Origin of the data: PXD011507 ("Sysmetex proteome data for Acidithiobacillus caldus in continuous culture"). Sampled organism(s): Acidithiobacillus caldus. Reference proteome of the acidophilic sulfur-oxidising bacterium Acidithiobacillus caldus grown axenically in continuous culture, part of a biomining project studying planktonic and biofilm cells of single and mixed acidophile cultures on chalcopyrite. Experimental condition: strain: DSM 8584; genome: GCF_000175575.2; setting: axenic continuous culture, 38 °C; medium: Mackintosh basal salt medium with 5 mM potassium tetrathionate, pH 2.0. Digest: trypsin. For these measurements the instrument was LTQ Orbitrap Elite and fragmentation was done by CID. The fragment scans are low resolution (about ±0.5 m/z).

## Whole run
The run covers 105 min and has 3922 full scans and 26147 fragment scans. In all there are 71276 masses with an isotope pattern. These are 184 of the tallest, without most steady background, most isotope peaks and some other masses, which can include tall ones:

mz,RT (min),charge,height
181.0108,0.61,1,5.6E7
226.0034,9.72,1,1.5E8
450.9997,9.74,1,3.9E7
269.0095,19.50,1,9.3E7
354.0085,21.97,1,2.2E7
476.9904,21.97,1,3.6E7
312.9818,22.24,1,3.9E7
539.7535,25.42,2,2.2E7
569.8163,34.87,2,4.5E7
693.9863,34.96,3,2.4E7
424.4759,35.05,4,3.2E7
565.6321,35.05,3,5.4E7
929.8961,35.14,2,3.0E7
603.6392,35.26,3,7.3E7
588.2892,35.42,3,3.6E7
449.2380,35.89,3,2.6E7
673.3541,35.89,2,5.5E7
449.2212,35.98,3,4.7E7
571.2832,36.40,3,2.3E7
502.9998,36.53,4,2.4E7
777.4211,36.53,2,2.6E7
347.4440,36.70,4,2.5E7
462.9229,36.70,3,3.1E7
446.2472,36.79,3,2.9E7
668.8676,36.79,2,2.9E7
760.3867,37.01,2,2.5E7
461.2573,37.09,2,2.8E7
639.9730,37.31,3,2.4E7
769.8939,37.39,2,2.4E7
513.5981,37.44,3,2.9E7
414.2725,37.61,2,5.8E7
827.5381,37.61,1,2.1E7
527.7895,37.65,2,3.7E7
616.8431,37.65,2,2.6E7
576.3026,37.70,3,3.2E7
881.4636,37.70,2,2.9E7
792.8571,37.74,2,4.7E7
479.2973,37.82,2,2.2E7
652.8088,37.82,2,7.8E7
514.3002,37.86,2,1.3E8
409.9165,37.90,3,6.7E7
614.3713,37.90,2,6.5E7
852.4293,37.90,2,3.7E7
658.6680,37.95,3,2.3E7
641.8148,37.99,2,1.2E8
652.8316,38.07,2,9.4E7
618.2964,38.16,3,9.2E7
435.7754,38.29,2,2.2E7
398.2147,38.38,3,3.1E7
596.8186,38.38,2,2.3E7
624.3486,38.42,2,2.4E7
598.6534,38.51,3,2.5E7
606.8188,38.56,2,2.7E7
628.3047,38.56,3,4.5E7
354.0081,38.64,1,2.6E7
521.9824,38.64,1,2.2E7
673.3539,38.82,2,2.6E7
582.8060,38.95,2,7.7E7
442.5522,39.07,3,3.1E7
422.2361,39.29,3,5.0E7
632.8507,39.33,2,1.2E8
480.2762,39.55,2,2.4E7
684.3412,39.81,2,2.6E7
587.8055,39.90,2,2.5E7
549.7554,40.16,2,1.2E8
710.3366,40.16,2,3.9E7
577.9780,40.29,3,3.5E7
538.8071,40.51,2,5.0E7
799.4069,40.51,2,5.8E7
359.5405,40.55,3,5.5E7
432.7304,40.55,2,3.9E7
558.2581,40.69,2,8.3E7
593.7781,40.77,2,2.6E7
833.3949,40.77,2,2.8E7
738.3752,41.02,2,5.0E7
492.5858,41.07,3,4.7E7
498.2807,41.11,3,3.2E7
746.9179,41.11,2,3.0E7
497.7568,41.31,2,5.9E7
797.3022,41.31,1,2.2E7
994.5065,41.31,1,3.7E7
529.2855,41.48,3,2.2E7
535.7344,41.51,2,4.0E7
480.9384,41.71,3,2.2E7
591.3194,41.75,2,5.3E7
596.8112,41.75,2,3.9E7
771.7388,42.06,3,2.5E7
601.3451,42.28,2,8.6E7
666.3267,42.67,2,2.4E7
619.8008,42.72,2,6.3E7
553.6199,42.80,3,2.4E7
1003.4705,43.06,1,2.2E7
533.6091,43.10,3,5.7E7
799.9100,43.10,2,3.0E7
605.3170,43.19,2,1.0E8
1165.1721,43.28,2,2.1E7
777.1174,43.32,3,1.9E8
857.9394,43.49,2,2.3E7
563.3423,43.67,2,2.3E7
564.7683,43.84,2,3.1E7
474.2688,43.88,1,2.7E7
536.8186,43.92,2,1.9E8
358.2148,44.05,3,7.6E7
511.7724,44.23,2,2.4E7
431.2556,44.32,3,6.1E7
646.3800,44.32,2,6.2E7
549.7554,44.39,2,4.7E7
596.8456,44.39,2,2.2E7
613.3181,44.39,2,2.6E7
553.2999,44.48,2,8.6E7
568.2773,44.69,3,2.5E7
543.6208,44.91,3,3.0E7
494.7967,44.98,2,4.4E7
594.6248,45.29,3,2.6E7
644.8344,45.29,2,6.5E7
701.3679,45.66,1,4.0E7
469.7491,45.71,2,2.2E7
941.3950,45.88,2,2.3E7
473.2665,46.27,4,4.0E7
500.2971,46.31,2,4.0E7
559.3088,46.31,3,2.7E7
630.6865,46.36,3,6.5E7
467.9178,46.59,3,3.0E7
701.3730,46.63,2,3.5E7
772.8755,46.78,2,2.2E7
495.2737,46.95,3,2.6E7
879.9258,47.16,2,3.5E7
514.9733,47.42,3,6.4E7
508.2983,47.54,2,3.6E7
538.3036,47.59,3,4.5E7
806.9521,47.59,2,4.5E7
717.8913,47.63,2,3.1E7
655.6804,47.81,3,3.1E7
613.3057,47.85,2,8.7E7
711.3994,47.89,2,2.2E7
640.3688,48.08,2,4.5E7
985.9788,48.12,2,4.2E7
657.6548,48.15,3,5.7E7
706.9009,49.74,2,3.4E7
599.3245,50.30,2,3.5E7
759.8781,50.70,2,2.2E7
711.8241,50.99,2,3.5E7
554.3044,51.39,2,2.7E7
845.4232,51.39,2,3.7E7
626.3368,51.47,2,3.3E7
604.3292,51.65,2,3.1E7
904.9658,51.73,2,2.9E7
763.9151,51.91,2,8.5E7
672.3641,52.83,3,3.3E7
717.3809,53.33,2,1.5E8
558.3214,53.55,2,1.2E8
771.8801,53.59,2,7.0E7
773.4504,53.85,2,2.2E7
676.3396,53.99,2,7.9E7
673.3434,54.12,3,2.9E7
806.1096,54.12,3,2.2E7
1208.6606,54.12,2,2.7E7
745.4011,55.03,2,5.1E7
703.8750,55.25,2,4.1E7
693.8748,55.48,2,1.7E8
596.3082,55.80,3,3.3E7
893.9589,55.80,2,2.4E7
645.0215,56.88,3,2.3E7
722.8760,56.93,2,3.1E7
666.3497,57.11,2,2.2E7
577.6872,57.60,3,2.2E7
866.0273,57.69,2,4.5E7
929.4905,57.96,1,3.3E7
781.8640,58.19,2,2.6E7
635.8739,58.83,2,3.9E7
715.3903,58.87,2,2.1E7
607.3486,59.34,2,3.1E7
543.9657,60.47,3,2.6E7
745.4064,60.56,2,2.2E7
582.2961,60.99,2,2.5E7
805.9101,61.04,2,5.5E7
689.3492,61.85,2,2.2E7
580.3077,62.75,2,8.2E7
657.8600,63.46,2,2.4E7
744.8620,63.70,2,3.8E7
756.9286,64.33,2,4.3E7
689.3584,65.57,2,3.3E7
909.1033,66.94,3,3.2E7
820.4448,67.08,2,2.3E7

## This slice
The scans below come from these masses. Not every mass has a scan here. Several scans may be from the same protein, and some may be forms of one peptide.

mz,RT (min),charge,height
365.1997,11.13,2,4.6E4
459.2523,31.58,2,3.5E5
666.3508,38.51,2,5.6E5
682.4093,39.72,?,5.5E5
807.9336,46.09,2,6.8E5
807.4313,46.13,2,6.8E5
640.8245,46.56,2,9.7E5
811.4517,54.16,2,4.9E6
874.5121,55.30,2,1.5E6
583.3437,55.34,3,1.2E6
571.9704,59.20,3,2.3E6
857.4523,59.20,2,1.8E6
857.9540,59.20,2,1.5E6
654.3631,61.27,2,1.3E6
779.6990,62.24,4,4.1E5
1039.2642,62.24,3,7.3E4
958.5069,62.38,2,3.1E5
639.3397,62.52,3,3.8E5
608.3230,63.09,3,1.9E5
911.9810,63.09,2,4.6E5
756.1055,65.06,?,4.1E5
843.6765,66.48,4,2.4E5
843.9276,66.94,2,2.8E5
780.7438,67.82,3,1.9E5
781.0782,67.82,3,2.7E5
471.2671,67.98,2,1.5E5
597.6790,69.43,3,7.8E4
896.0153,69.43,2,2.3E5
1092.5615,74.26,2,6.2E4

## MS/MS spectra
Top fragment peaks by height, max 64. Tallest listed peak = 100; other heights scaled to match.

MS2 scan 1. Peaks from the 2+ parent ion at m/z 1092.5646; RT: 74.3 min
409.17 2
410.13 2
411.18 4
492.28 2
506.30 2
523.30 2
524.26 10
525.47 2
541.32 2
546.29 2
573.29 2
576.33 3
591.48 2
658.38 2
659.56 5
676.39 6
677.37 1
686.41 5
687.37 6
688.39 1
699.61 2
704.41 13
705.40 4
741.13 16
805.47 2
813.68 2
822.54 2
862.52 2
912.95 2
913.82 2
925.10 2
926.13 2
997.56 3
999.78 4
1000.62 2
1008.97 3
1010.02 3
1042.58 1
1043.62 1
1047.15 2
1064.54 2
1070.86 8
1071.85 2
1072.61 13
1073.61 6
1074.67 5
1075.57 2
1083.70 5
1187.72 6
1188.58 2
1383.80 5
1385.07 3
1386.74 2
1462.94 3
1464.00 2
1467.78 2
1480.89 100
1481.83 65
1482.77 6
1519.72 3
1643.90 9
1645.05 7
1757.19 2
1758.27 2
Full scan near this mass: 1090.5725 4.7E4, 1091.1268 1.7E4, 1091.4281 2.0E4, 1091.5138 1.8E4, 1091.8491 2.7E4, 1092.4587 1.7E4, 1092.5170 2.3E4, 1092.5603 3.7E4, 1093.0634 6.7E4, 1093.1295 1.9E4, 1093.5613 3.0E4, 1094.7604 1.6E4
Matches:
#1 QGLELYPPVDPLADLASEEK | 0.99
Marked peaks:
1480.89  y14
1481.83  y14 isotope
741.13  y14^2+
704.41  b6
1072.61  y10
524.26  b5-17
1643.90  y15
1645.05  y15 isotope
1187.72  y11
687.37  b6-17
1073.61  y10 isotope
1083.70  precursor-18^2+
686.41  b6-18
1383.80  y13
411.18  b4-17
705.40  b6 isotope
997.56  b9
1462.94  y14-18
1188.58  y11 isotope
1464.00  y14-18 isotope
541.32  b5
492.28  y4
862.52  y8
688.39  b6-17 isotope

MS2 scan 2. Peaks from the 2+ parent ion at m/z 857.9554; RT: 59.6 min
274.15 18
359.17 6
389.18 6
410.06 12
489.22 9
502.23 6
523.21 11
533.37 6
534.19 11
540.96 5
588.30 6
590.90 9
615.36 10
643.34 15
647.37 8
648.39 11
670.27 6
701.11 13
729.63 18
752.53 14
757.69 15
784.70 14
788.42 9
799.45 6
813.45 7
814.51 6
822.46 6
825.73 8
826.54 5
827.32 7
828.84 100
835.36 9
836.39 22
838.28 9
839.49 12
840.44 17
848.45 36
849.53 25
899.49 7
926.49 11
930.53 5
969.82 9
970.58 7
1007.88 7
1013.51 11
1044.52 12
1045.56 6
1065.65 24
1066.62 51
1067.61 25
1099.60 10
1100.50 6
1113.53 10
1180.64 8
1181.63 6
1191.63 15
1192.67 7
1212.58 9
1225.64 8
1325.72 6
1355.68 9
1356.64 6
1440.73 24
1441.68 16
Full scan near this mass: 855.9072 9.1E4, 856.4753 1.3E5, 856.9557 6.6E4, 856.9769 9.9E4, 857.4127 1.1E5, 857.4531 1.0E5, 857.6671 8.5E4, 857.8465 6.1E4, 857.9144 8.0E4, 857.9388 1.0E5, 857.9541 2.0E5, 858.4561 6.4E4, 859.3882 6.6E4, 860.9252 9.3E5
Matches:
#1 SLLDSGQNFHLIDVR at M+1 | 0.99
Marked peaks:
848.45  precursor-18^2+
1440.73  b13
274.15  y2
1441.68  b13 isotope
757.69  y13^2+
643.34  y11^2+
752.53  y6
701.11  y12^2+ or b7
1013.51  y8
615.36  y5
1099.60  b10
1212.58  b11
590.90  y10-18^2+
1180.64  y10-18
899.49  y7
1325.72  b12
1100.50  b10 isotope
502.23  y4
389.18  y3

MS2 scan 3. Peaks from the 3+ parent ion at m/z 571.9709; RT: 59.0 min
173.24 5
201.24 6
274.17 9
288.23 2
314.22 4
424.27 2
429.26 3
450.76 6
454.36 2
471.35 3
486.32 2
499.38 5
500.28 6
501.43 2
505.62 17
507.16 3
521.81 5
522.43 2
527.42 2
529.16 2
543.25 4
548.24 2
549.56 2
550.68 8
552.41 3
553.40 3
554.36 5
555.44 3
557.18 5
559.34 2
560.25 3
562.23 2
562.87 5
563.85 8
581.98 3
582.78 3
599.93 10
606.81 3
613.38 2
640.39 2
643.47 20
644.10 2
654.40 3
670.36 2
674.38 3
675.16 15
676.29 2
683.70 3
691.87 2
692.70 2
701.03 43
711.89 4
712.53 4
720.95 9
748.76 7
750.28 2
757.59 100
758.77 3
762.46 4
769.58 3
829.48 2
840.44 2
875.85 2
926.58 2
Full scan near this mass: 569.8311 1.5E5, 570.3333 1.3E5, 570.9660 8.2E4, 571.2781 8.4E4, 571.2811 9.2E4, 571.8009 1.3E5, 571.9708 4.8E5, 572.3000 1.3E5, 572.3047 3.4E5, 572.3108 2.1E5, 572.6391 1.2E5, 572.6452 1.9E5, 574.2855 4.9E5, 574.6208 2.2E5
Matches:
#1 SLLDSGQNFHLIDVR | 0.99
Marked peaks:
757.59  y13^2+
701.03  y12^2+
643.47  y11^2+
505.62  y13^3+
599.93  y10^2+
720.95  b13^2+
274.17  y2
550.68  b10^2+
201.24  b2
314.22  b3
429.26  b4
606.81  b11^2+

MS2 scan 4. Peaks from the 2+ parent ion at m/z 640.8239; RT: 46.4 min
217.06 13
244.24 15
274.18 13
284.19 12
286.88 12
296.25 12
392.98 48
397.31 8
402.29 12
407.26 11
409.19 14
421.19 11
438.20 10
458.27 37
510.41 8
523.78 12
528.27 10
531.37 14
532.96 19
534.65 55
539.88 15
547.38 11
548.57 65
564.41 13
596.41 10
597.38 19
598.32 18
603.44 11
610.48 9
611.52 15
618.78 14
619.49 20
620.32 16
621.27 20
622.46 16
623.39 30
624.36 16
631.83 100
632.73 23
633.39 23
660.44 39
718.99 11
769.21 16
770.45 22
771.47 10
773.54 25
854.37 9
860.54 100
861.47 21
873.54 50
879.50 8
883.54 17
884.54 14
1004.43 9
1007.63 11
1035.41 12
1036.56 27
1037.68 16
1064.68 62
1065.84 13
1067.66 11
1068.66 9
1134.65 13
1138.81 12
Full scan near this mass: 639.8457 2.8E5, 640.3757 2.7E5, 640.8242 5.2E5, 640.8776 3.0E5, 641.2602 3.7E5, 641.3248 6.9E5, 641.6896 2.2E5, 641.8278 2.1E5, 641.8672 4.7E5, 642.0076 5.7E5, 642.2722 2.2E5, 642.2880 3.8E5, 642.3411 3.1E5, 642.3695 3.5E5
Matches:
#1 SEGFSLEEGVVK | 0.99
Marked peaks:
860.54  y8
631.83  precursor-18^2+
1064.68  y10
660.44  y6
773.54  y7
621.27  b6
532.96  y10^2+
597.38  y11^2+
531.37  y5
1065.84  y10 isotope
1134.65  b11
274.18  b3
217.06  b2
402.29  y4
421.19  b4
1007.63  y9
603.44  b6-18
879.50  b8

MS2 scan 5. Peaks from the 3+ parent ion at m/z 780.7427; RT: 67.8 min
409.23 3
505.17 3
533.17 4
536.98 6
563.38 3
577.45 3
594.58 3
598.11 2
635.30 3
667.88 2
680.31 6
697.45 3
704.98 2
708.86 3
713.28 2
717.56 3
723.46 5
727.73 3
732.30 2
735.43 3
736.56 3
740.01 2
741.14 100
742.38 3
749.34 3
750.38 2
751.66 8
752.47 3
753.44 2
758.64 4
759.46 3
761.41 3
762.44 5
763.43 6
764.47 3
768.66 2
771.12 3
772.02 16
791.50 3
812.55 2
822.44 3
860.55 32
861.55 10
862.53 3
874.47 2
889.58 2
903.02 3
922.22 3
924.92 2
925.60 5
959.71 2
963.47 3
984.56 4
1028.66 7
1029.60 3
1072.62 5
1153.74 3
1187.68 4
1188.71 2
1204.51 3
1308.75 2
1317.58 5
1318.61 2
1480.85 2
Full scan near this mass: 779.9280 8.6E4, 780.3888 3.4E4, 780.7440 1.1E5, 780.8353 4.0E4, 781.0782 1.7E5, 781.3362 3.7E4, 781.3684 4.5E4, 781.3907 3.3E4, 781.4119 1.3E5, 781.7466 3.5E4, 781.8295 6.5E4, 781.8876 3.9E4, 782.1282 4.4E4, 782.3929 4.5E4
Against scan 1, this peptide measures about 156.09 Da heavier. Recurring here: that scan's y10, y11, y14 and y14^2+. Moved by the same mass: scan 1's b5 to 697.45 (b6 here), b6 to 860.55 (b7 here), b9 to 1153.74 (b10 here).
Matches:
#1 RQGLELYPPVDPLADLASEEK | 0.90
Marked peaks:
741.14  y14^2+
860.55  b7
861.55  b7 isotope
1028.66  y19^2+
536.98  y10^2+
1072.62  y10
1187.68  y11
594.58  y11^2+
791.50  y7
577.45  b10^2+
697.45  b6
1153.74  b10
822.44  y15^2+
563.38  y5
889.58  b16^2+
1188.71  y11 isotope
740.01  b13^2+
1480.85  y14

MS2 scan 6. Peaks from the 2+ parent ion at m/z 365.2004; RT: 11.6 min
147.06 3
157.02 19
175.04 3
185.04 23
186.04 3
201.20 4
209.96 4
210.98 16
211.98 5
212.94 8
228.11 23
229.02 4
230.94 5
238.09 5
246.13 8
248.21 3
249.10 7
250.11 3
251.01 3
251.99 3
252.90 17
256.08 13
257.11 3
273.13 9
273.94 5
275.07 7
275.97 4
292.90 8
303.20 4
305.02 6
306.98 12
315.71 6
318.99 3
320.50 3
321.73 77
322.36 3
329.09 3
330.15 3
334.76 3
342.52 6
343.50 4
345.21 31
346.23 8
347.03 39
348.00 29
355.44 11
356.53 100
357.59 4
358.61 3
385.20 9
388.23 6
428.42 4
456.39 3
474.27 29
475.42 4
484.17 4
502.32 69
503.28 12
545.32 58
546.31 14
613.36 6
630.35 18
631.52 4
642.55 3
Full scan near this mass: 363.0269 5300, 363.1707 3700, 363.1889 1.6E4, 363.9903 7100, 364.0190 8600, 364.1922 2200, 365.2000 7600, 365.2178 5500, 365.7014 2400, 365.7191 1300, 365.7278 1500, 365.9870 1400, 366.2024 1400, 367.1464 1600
Matches:
#1 SPAEVAR | 0.99
Marked peaks:
356.53  precursor-18^2+
321.73  y6^2+
545.32  y5
345.21  y3
474.27  y4
228.11  a3 or y2-18
185.04  b2
157.02  a2 or y1-18
546.31  y5 isotope
256.08  b3
385.20  b4
273.13  y5^2+
246.13  y2
238.09  b3-18
475.42  y4 isotope
484.17  b5
175.04  y1

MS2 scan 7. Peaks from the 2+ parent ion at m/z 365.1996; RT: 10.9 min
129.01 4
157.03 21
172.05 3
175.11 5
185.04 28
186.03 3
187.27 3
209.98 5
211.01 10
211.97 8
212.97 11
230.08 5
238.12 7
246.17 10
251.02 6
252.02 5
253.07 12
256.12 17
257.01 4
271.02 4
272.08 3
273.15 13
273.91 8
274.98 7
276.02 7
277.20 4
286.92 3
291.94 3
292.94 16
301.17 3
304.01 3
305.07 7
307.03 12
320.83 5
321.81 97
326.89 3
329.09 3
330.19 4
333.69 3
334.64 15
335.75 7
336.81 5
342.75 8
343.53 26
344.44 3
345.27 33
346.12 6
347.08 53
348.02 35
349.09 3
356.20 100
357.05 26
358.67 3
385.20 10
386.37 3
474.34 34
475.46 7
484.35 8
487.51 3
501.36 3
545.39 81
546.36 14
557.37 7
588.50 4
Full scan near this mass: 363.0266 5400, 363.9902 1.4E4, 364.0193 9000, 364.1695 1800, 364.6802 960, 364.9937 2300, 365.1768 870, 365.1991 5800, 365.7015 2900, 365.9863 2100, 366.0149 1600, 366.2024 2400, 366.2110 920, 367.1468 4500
The same precursor as scan 6. The peaks in common include scan 6's b5, y1, y2, y3, y4, y5, y5^2+ and y6^2+.
Matches:
#1 SPAEVAR | 0.99
Marked peaks:
356.20  precursor-18^2+
321.81  y6^2+
545.39  y5
474.34  y4
345.27  y3
185.04  b2
157.03  a2
256.12  b3
546.36  y5 isotope
273.15  y5^2+
385.20  b4
246.17  y2
484.35  b5
475.46  y4 isotope
238.12  b3-18
175.11  y1
386.37  b4 isotope

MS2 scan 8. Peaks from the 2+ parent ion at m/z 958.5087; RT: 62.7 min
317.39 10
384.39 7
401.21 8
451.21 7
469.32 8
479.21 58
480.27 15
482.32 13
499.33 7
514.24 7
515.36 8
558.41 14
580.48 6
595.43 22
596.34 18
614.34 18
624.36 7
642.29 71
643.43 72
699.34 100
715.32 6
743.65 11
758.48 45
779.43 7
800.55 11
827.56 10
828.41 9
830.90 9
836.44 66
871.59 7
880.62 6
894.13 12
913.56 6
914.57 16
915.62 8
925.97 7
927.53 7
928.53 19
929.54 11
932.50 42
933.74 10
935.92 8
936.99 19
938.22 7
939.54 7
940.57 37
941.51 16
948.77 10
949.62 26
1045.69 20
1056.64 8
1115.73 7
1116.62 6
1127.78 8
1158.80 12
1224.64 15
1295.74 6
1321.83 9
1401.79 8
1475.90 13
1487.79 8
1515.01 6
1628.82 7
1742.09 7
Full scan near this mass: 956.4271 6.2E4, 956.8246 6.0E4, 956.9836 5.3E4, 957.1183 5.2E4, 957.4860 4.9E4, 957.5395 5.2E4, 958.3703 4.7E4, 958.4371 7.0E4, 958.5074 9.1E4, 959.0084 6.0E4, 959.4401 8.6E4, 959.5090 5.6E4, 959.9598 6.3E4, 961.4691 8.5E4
Matches:
#1 SAQAAAFAAAQGAGEVLNLR | 0.90
Marked peaks:
949.62  precursor-18^2+
1045.69  b12
928.53  y9
614.34  y5
482.32  b6-18
800.55  y7
743.65  y6
929.54  y9 isotope
1127.78  y11
401.21  a5
515.36  y4
1056.64  y10
1401.79  b16
1487.79  y15
384.39  y3-18
871.59  y8
1742.09  b19
1628.82  b18
1515.01  b17

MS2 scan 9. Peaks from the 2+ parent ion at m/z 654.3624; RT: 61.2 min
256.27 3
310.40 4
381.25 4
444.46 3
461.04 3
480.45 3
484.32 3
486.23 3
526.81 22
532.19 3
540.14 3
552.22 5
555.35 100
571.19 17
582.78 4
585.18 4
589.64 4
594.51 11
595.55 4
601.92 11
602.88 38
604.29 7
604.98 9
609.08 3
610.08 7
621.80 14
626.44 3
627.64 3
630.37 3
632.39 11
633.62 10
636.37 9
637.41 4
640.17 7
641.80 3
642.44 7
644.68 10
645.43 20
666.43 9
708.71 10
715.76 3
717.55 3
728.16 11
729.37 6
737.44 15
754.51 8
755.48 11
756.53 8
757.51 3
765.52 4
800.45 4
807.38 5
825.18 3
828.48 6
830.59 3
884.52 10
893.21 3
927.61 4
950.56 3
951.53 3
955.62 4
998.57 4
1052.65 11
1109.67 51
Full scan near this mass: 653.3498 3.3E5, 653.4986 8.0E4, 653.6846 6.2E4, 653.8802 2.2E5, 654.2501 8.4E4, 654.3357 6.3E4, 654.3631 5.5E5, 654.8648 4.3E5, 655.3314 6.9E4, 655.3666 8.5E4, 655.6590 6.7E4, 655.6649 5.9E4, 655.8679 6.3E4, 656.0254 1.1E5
Matches:
#1 VVGPAFAWVAYK | 0.99
Marked peaks:
555.35  y10^2+
1109.67  y10
526.81  y9^2+
645.43  precursor-18^2+
737.44  y6
1052.65  y9
884.52  y7
604.98  y11^2+
666.43  y5
642.44  b7
828.48  b8
800.45  a8
955.62  y8
998.57  b10
927.61  b9
381.25  y3
480.45  y4
256.27  b3

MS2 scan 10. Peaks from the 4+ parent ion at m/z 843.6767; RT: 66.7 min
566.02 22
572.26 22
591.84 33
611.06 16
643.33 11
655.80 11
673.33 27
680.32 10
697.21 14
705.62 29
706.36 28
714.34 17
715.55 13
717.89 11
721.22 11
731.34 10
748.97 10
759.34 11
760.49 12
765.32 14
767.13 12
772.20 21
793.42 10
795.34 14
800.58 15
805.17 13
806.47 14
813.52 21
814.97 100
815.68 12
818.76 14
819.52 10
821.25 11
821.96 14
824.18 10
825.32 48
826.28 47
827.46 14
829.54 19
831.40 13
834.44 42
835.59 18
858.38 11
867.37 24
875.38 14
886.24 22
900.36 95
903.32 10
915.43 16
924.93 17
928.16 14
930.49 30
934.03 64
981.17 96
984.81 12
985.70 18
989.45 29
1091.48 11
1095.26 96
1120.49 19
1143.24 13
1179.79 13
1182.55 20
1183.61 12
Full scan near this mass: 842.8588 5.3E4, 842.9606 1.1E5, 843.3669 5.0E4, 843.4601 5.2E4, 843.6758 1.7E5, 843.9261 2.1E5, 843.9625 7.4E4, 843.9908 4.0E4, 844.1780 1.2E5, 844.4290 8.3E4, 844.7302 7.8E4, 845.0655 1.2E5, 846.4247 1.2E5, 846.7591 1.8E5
Matches:
#1 ALSTVSHAIEHGVAGVWGGMPMPAQNVTPEQAK at M+1 | 0.90
Marked peaks:
981.17  b20^2+
1095.26  b22^2+
900.36  b27^3+
934.03  b28^3+
591.84  b18^3+ or y11^2+
673.33  y6
572.26  y5
1182.55  y11
915.43  b19^2+
765.32  b16^2+
1183.61  y11 isotope
858.38  b17^2+

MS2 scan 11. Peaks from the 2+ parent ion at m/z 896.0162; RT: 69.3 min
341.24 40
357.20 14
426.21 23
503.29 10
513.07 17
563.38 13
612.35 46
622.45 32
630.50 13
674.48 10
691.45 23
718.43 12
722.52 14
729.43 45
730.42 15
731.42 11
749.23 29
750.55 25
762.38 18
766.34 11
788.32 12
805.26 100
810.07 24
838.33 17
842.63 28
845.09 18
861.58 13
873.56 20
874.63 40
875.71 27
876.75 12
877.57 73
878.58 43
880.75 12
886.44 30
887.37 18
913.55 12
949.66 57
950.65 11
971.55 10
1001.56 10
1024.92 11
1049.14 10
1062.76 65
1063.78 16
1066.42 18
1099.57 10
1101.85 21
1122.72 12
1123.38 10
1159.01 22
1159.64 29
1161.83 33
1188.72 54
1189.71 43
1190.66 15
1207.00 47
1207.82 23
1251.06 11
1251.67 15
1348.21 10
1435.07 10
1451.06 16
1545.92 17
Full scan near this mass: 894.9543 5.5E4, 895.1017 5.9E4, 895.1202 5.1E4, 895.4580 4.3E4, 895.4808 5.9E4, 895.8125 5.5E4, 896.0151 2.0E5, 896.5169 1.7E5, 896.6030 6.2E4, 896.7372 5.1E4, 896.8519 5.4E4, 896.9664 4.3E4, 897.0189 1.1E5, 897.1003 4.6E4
Matches:
#1 (+43.01)-ELASWVLAQKPIAPPK | 0.90
Marked peaks:
1062.76  y10
949.66  y9
612.35  b5-18
729.43  b6
878.58  y8
341.24  y3
1161.83  y11
622.45  y6
842.63  b7
750.55  y7
810.07  y15^2+
426.21  b4-18
1063.78  y10 isotope
730.42  b6 isotope
357.20  b3
861.58  y8-17
630.50  b5
913.55  b8
950.65  y9 isotope
674.48  y12^2+

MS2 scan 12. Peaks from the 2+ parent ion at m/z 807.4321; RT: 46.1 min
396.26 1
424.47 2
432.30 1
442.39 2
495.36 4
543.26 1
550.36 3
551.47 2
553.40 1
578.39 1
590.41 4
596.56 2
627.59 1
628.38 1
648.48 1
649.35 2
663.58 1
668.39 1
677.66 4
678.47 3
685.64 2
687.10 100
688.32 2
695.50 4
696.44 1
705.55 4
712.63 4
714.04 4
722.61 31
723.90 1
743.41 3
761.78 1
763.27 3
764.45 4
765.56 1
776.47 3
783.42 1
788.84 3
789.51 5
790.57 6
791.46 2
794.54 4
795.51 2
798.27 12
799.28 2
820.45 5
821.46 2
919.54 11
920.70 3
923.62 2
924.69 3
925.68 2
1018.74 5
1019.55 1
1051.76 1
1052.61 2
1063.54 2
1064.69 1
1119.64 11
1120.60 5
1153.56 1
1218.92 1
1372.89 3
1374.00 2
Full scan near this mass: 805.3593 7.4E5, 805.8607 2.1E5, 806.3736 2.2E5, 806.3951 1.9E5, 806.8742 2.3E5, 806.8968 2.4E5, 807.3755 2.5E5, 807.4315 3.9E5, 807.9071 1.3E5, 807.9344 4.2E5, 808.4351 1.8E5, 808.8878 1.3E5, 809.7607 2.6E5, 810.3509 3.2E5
Matches:
#1 VAAPGVTVVDDGTLSGR | 0.99
Marked peaks:
687.10  y14^2+
722.61  y15^2+
798.27  precursor-18^2+
1119.64  y11
919.54  y9
820.45  y8
1120.60  y11 isotope
705.55  y7
495.36  b6
695.50  b8
590.41  y6
794.54  b9
1372.89  y14
920.70  y9 isotope
776.47  b9-18
821.46  y8 isotope
795.51  b9 isotope
1374.00  y14 isotope
696.44  b8 isotope

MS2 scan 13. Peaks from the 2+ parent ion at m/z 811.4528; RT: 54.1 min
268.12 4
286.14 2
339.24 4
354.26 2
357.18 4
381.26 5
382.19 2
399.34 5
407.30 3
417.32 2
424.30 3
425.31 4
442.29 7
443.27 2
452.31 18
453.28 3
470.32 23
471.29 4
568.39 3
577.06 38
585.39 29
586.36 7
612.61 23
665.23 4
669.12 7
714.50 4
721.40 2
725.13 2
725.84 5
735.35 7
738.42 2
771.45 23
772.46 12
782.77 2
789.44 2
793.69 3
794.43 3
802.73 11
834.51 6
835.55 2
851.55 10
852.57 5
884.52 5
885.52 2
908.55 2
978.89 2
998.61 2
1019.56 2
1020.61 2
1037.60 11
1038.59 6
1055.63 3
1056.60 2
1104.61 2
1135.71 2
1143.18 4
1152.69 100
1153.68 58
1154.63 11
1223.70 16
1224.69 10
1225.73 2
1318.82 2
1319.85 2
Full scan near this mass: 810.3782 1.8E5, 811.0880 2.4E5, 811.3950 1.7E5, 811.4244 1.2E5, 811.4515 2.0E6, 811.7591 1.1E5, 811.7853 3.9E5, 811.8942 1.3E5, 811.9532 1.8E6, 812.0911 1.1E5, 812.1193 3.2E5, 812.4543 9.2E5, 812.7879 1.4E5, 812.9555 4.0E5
Matches:
#1 ATLLAPGNIGEPALER | 0.99
Marked peaks:
1152.69  y11
1153.68  y11 isotope
577.06  y11^2+
585.39  y5
771.45  y7
612.61  y12^2+
470.32  b5
452.31  b5-18
1223.70  y12
772.46  y7 isotope
802.73  precursor-18^2+
1037.60  b11
1224.69  y12 isotope
851.55  b9
669.12  y13^2+
442.29  a5
586.36  y5 isotope
834.51  b9-17
852.57  b9 isotope
399.34  b4
884.52  y8
381.26  b4-18
268.12  b3-18
714.50  y6
1055.63  y10
568.39  y5-17
998.61  y9
1020.61  b11-17
885.52  y8 isotope
738.42  b8
721.40  b8-17
835.55  b9-17 isotope
1056.60  y10 isotope
417.32  y3
1019.56  b11-18
908.55  b10
382.19  b4-18 isotope

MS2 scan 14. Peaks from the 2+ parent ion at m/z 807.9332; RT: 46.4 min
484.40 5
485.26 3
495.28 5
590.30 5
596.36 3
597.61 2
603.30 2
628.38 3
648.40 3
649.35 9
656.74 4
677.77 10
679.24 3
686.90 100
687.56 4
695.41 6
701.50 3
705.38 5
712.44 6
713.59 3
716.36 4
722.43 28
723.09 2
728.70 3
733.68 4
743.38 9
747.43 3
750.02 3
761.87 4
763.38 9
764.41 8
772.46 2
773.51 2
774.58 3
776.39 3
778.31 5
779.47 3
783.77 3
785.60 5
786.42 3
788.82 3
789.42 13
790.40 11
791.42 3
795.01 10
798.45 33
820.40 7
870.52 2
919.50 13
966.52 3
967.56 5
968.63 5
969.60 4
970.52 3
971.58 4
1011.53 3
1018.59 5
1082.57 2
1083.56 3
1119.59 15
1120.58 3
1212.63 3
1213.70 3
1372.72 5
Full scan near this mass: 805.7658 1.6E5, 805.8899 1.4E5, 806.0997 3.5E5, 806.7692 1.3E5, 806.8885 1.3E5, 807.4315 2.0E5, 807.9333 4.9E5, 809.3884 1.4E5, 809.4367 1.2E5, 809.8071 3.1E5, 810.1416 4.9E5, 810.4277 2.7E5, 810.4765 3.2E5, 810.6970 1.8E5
Matches:
#1 VAAPGVTVVDDGTLSGR at M+1 | 0.99
Marked peaks:
686.90  y14^2+
798.45  precursor-18^2+
722.43  y15^2+
1119.59  y11
919.50  y9
677.77  y14-18^2+
820.40  y8
695.41  b8
495.28  b6
1372.72  y14
1018.59  y10
590.30  y6
705.38  y7
776.39  b9-18
1120.58  y11 isotope
596.36  b7

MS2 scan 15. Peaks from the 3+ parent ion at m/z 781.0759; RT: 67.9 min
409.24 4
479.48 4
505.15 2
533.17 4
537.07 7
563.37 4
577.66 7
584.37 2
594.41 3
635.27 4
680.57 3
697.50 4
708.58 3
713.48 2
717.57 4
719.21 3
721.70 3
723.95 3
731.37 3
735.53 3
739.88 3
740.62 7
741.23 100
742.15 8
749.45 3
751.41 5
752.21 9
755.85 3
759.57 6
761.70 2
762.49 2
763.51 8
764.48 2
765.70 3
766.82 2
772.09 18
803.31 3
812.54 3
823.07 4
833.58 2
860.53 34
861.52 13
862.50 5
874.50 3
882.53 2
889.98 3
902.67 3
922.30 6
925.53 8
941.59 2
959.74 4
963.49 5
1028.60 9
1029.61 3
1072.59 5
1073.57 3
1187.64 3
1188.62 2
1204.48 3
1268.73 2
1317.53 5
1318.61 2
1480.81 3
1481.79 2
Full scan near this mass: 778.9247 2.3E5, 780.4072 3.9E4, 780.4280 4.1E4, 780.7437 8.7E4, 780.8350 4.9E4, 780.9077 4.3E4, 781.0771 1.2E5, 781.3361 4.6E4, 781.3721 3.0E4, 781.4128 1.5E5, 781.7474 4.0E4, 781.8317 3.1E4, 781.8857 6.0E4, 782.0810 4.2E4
Matches: not identified

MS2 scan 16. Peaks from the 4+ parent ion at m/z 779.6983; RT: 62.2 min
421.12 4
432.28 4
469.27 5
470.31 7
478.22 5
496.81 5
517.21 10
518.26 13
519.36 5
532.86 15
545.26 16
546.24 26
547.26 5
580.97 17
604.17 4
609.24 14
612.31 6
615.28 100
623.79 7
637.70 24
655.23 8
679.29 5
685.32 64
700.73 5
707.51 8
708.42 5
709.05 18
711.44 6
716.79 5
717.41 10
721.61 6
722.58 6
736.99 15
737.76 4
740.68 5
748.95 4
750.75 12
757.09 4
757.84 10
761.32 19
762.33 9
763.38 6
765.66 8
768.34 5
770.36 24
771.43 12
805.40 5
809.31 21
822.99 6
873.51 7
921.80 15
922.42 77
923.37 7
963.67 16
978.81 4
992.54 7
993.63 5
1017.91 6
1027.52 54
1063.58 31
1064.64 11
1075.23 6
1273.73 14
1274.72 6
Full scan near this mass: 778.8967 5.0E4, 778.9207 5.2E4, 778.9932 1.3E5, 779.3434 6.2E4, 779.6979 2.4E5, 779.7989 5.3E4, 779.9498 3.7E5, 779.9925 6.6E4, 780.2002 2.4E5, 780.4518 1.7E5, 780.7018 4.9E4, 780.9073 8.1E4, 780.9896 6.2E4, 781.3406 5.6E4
Matches:
#1 VEILRGPNIAPLPEGSPPPERIEGPVLIR | 0.90
Marked peaks:
615.28  y17^3+
922.42  y17^2+
685.32  y19^3+
1027.52  y19^2+
1063.58  b10
637.70  b12^2+
809.31  y15^2+
709.05  y20^3+
580.97  b11^2+
736.99  y13^2+
1273.73  b12
750.75  b14^2+
1064.64  b10 isotope
765.66  b7 or y7-18
992.54  b9
873.51  y16^2+
1274.72  b12 isotope
496.81  b9^2+
993.63  b9 isotope
978.81  y18^2+

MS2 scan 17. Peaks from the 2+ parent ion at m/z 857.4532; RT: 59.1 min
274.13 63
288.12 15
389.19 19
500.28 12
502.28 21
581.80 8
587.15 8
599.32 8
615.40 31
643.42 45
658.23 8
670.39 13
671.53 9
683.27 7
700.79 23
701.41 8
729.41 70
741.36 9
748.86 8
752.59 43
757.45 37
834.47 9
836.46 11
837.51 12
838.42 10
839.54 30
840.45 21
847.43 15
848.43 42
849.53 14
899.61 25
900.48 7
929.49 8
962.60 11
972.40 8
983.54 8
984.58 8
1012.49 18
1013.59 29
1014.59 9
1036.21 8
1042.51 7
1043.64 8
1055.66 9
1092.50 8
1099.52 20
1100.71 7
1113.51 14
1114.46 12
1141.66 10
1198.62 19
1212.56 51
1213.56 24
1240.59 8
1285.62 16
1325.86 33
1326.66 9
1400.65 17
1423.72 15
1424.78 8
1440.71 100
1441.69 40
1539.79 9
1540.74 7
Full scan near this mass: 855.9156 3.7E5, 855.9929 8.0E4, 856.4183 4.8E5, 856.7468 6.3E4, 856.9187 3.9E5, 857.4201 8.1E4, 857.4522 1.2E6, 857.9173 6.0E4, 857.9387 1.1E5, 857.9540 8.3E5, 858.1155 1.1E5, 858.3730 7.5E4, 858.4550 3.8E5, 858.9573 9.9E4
Same neutral mass as scan 3, in a different charge state and at about the same time. Recurring here: scan 3's y2, y11^2+, y12^2+ and y13^2+.
Matches:
#1 SLLDSGQNFHLIDVR | 0.99
Marked peaks:
1440.71  b13
274.13  y2
1212.56  b11
643.42  y11^2+
752.59  y6
848.43  precursor-18^2+
1441.69  b13 isotope
757.45  y13^2+
1325.86  b12
615.40  y5
1013.59  y8
899.61  y7
1213.56  b11 isotope
700.79  y12^2+
502.28  y4
1099.52  b10
1198.62  y10
389.19  y3
1400.65  y12
1285.62  y11
1423.72  b13-17
1141.66  y9
1326.66  b12 isotope
1014.59  y8 isotope
1539.79  b14
701.41  b7
1424.78  b13-17 isotope
683.27  b7-18
900.48  y7 isotope
1100.71  b10 isotope
1540.74  b14 isotope

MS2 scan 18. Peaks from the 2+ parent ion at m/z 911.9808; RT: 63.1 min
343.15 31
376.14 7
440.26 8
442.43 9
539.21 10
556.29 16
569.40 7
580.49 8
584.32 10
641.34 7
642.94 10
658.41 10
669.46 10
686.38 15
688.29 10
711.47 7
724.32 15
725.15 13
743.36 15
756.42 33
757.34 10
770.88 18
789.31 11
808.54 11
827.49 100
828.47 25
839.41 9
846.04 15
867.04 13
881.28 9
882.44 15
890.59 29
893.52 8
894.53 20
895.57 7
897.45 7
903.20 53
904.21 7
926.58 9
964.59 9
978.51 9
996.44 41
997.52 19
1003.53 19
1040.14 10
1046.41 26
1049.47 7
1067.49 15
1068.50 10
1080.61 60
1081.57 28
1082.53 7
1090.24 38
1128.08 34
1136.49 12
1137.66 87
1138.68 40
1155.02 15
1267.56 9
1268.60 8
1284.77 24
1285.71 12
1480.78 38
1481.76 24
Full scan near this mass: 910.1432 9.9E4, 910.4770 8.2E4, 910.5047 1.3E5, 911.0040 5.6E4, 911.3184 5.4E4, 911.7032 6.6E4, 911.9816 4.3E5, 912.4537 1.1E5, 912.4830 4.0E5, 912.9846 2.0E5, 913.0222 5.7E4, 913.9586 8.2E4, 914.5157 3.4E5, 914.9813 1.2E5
Matches:
#1 VFEYFGPGVASLNVPAR | 0.99
Marked peaks:
827.49  y8
1137.66  y12
1080.61  y11
903.20  precursor-18^2+
996.44  b9
1138.68  y12 isotope
1480.78  b14
756.42  y7
343.15  y3
1081.57  y11 isotope
828.47  y8 isotope
1284.77  y13
1481.76  b14 isotope
997.52  b9 isotope
556.29  y5
743.36  b6
1067.49  b10
686.38  b5
724.32  y14^2+
1136.49  b11-18
1285.71  y13 isotope
539.21  b4
1068.50  b10 isotope
642.94  y13^2+
669.46  y6
757.34  y7 isotope
658.41  a5
978.51  b9-18
1267.56  b12
926.58  y9
1268.60  b12 isotope
897.45  b8
376.14  b3
1049.47  b10-18
569.40  y12^2+

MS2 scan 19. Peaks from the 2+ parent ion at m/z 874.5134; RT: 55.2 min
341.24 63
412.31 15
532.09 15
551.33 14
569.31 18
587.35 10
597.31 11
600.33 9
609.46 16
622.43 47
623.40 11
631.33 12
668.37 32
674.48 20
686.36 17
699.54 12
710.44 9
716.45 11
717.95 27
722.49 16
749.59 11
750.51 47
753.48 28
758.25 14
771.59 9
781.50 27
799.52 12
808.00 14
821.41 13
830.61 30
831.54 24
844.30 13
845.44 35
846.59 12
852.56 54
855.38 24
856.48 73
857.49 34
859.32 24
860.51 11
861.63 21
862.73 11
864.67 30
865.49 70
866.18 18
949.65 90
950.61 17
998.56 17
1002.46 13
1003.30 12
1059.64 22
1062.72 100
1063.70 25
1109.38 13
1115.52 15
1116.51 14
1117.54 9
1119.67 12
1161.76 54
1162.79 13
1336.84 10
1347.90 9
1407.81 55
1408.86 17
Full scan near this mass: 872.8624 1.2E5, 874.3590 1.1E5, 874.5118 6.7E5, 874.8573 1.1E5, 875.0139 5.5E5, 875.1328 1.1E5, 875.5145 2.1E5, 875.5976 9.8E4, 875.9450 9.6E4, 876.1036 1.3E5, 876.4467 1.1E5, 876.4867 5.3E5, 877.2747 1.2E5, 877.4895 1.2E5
Against scan 11, this peptide measures about 43.01 Da lighter. Recurring here: that scan's y3, y6, y7, y9, y10, y11 and y12^2+. Shifted by that mass: that scan's b5 to 587.35, b6 to 686.36, b7 to 799.52.
Matches:
#1 ELASWVLAQKPIAPPK | 0.99
Marked peaks:
1062.72  y10
949.65  y9
865.49  precursor-18^2+
341.24  y3
1407.81  b13
852.56  b8-18
1161.76  y11
750.51  y7
622.43  y6
668.37  b6-18
717.95  y13^2+
781.50  b7-18
1063.70  y10 isotope
674.48  y12^2+
569.31  b5-18
686.36  b6
950.61  y9 isotope
1408.86  b13 isotope
998.56  b9
412.31  y4
532.09  y10^2+
1162.79  y11 isotope
799.52  b7
623.40  y6 isotope
587.35  b5
1336.84  b12
1347.90  y12

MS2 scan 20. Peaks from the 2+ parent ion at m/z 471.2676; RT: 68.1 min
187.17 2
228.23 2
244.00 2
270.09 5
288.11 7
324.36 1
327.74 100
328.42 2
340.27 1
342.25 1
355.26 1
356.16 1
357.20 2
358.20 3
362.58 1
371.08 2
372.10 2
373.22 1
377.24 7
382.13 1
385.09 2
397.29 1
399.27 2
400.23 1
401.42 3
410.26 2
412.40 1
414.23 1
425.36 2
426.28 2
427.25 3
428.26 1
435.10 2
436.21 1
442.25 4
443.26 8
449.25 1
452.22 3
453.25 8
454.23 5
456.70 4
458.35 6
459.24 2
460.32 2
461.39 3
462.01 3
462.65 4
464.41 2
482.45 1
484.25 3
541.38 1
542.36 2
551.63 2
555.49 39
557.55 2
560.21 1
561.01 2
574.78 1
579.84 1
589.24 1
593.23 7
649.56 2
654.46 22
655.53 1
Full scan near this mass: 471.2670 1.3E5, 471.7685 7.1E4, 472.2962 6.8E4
Matches: no confident match

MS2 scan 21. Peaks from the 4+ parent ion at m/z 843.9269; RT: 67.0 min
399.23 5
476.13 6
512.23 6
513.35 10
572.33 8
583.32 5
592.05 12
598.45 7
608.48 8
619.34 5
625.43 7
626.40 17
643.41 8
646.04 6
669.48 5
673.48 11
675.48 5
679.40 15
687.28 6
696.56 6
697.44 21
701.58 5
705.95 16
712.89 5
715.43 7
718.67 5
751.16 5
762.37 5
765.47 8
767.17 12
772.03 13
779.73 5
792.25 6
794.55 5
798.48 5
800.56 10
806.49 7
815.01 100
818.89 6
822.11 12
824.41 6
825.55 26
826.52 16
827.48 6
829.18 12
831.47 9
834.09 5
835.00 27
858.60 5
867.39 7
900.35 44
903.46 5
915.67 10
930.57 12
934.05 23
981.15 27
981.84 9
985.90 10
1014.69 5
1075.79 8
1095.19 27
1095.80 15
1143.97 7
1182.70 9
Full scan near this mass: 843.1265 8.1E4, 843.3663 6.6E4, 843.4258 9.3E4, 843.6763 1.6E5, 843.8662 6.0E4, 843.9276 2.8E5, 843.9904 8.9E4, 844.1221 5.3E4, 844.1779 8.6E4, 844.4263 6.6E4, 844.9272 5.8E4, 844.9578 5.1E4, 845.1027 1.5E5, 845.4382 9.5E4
Matches:
#1 ALSTVSHAIEHGVAGVWGGMPMPAQNVTPEQAK at M+2 | 0.98
Marked peaks:
900.35  b27^3+
981.15  b20^2+
1095.19  b22^2+
705.95  y13^2+
772.03  y7
767.17  b8
829.18  b25^3+
915.67  b19^2+
765.47  b16^2+

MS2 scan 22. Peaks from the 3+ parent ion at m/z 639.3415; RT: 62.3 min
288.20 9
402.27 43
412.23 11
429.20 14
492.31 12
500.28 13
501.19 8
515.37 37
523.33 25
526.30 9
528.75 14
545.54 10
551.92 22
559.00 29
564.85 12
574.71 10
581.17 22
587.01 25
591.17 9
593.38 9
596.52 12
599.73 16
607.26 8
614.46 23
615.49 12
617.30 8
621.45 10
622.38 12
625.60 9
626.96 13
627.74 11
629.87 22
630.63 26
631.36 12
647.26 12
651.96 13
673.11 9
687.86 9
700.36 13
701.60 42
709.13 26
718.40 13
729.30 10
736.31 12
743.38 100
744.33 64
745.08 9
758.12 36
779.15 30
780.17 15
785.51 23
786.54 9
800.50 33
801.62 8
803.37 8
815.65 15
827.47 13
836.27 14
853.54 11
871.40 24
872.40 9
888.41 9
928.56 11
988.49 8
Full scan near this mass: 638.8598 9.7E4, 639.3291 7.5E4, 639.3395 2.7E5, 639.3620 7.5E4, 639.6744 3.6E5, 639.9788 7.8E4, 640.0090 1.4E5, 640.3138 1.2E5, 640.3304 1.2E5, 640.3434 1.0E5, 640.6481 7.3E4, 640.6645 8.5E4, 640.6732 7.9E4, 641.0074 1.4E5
The same neutral mass as scan 8, in a different charge state and at about the same time. Shared peaks include scan 8's y4, y5, y6, y7 and y9.
Matches:
#1 SAQAAAFAAAQGAGEVLNLR | 0.99
Marked peaks:
743.38  y6
402.27  y3
701.60  b16^2+
515.37  y4
758.12  b17^2+
800.50  y7
559.00  b13^2+
709.13  y14^2+
523.33  b12^2+
871.40  b19^2+ or y8
614.46  y5
815.65  y17^2+
429.20  b5
528.75  y10^2+
651.96  b15^2+
500.28  b6
718.40  b8
647.26  b7
412.23  b5-17
928.56  y9
853.54  y8-18
288.20  y2
801.62  y7 isotope
988.49  b11

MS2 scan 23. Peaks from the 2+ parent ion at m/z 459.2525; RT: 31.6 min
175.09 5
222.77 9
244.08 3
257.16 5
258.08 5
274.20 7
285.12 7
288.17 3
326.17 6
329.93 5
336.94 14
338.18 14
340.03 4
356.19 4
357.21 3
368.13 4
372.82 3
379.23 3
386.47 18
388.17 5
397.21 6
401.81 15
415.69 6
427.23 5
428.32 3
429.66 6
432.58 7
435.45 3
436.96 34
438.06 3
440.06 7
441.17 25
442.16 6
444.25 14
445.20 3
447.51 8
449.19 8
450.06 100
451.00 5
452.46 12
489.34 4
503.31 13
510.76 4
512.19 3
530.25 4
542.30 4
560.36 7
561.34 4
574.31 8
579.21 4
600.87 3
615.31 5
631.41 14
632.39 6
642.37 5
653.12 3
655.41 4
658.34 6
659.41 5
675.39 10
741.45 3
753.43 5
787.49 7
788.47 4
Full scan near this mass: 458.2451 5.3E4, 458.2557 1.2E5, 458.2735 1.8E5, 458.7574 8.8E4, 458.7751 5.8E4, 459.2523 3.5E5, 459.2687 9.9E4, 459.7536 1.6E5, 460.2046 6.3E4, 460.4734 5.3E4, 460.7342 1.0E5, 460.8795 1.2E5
Matches:
#1 EITADQLK | 0.99
Marked peaks:
450.06  precursor-18^2+
338.18  y6^2+
503.31  y4
675.39  y6
574.31  y5
397.21  b4-18
326.17  b3-18
388.17  y3
753.43  b7-18
530.25  b5
512.19  b5-18

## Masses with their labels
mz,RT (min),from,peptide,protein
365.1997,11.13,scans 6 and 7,SPAEVAR,Sulfurtransferase (A0A1E7YR57)
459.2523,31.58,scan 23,EITADQLK,Sulfurtransferase (A0A1E7YR57)
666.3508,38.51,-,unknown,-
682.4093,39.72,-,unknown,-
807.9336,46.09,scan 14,VAAPGVTVVDDGTLSGR at M+1,tldD
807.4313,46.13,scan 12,VAAPGVTVVDDGTLSGR,tldD
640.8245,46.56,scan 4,SEGFSLEEGVVK,tldD
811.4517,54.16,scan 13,ATLLAPGNIGEPALER,tldD
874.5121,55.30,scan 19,ELASWVLAQKPIAPPK,Cytochrome C biogenesis protein CcsA (A0A1E7YJL6)
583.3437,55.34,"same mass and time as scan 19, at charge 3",ELASWVLAQKPIAPPK,Cytochrome C biogenesis protein CcsA (A0A1E7YJL6)
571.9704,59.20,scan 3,SLLDSGQNFHLIDVR,Sulfurtransferase (A0A1E7YR57)
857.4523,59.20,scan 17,SLLDSGQNFHLIDVR,Sulfurtransferase (A0A1E7YR57)
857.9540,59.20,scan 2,SLLDSGQNFHLIDVR at M+1,Sulfurtransferase (A0A1E7YR57)
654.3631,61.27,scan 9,VVGPAFAWVAYK,Cytochrome C biogenesis protein CcsA (A0A1E7YJL6)
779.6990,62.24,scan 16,VEILRGPNIAPLPEGSPPPERIEGPVLIR,Aconitate hydratase A (A0A1E7YSY6)
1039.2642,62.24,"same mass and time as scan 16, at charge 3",VEILRGPNIAPLPEGSPPPERIEGPVLIR,Aconitate hydratase A (A0A1E7YSY6)
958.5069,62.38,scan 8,SAQAAAFAAAQGAGEVLNLR,Sulfurtransferase (A0A1E7YR57)
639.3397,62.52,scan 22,SAQAAAFAAAQGAGEVLNLR,Sulfurtransferase (A0A1E7YR57)
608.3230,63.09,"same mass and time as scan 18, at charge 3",VFEYFGPGVASLNVPAR,Aconitate hydratase A (A0A1E7YSY6)
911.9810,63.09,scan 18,VFEYFGPGVASLNVPAR,Aconitate hydratase A (A0A1E7YSY6)
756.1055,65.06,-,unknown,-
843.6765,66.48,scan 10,ALSTVSHAIEHGVAGVWGGMPMPAQNVTPEQAK at M+1,Cytochrome C biogenesis protein CcsA (A0A1E7YJL6)
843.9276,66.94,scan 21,ALSTVSHAIEHGVAGVWGGMPMPAQNVTPEQAK at M+2,Cytochrome C biogenesis protein CcsA (A0A1E7YJL6)
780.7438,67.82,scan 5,RQGLELYPPVDPLADLASEEK,tldD
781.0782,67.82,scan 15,unknown,-
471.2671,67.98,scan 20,unknown,-
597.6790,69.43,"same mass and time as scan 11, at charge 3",(+43.01)-ELASWVLAQKPIAPPK,Cytochrome C biogenesis protein CcsA (A0A1E7YJL6)
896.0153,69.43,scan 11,(+43.01)-ELASWVLAQKPIAPPK,Cytochrome C biogenesis protein CcsA (A0A1E7YJL6)
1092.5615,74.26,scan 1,QGLELYPPVDPLADLASEEK,tldD

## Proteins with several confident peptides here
- Scans 1, 4, 5, 12, 13 and 14: 5 peptides of Metalloprotease TldD (tldD, A0A1E7YRI2). These scans cover residues 11-26, 48-59, 117-137 and 288-304 of its 481 residues.
- Scans 2, 3, 6, 7, 8, 17, 22 and 23: 4 peptides of Sulfurtransferase (BAE27_00975, A0A1E7YR57). These scans cover residues 6-35 and 72-91 of its 108 residues.
- Scans 9, 10, 11, 19 and 21: 3 peptides of Cytochrome C biogenesis protein CcsA (BAE27_13670, A0A1E7YJL6). These scans cover residues 23-34 and 41-89 of its 91 residues.
- Scans 16 and 18: 2 peptides of Aconitate hydratase A (BAE27_13930, A0A1E7YSY6). These scans cover residues 191-207 and 445-473 of its 645 residues.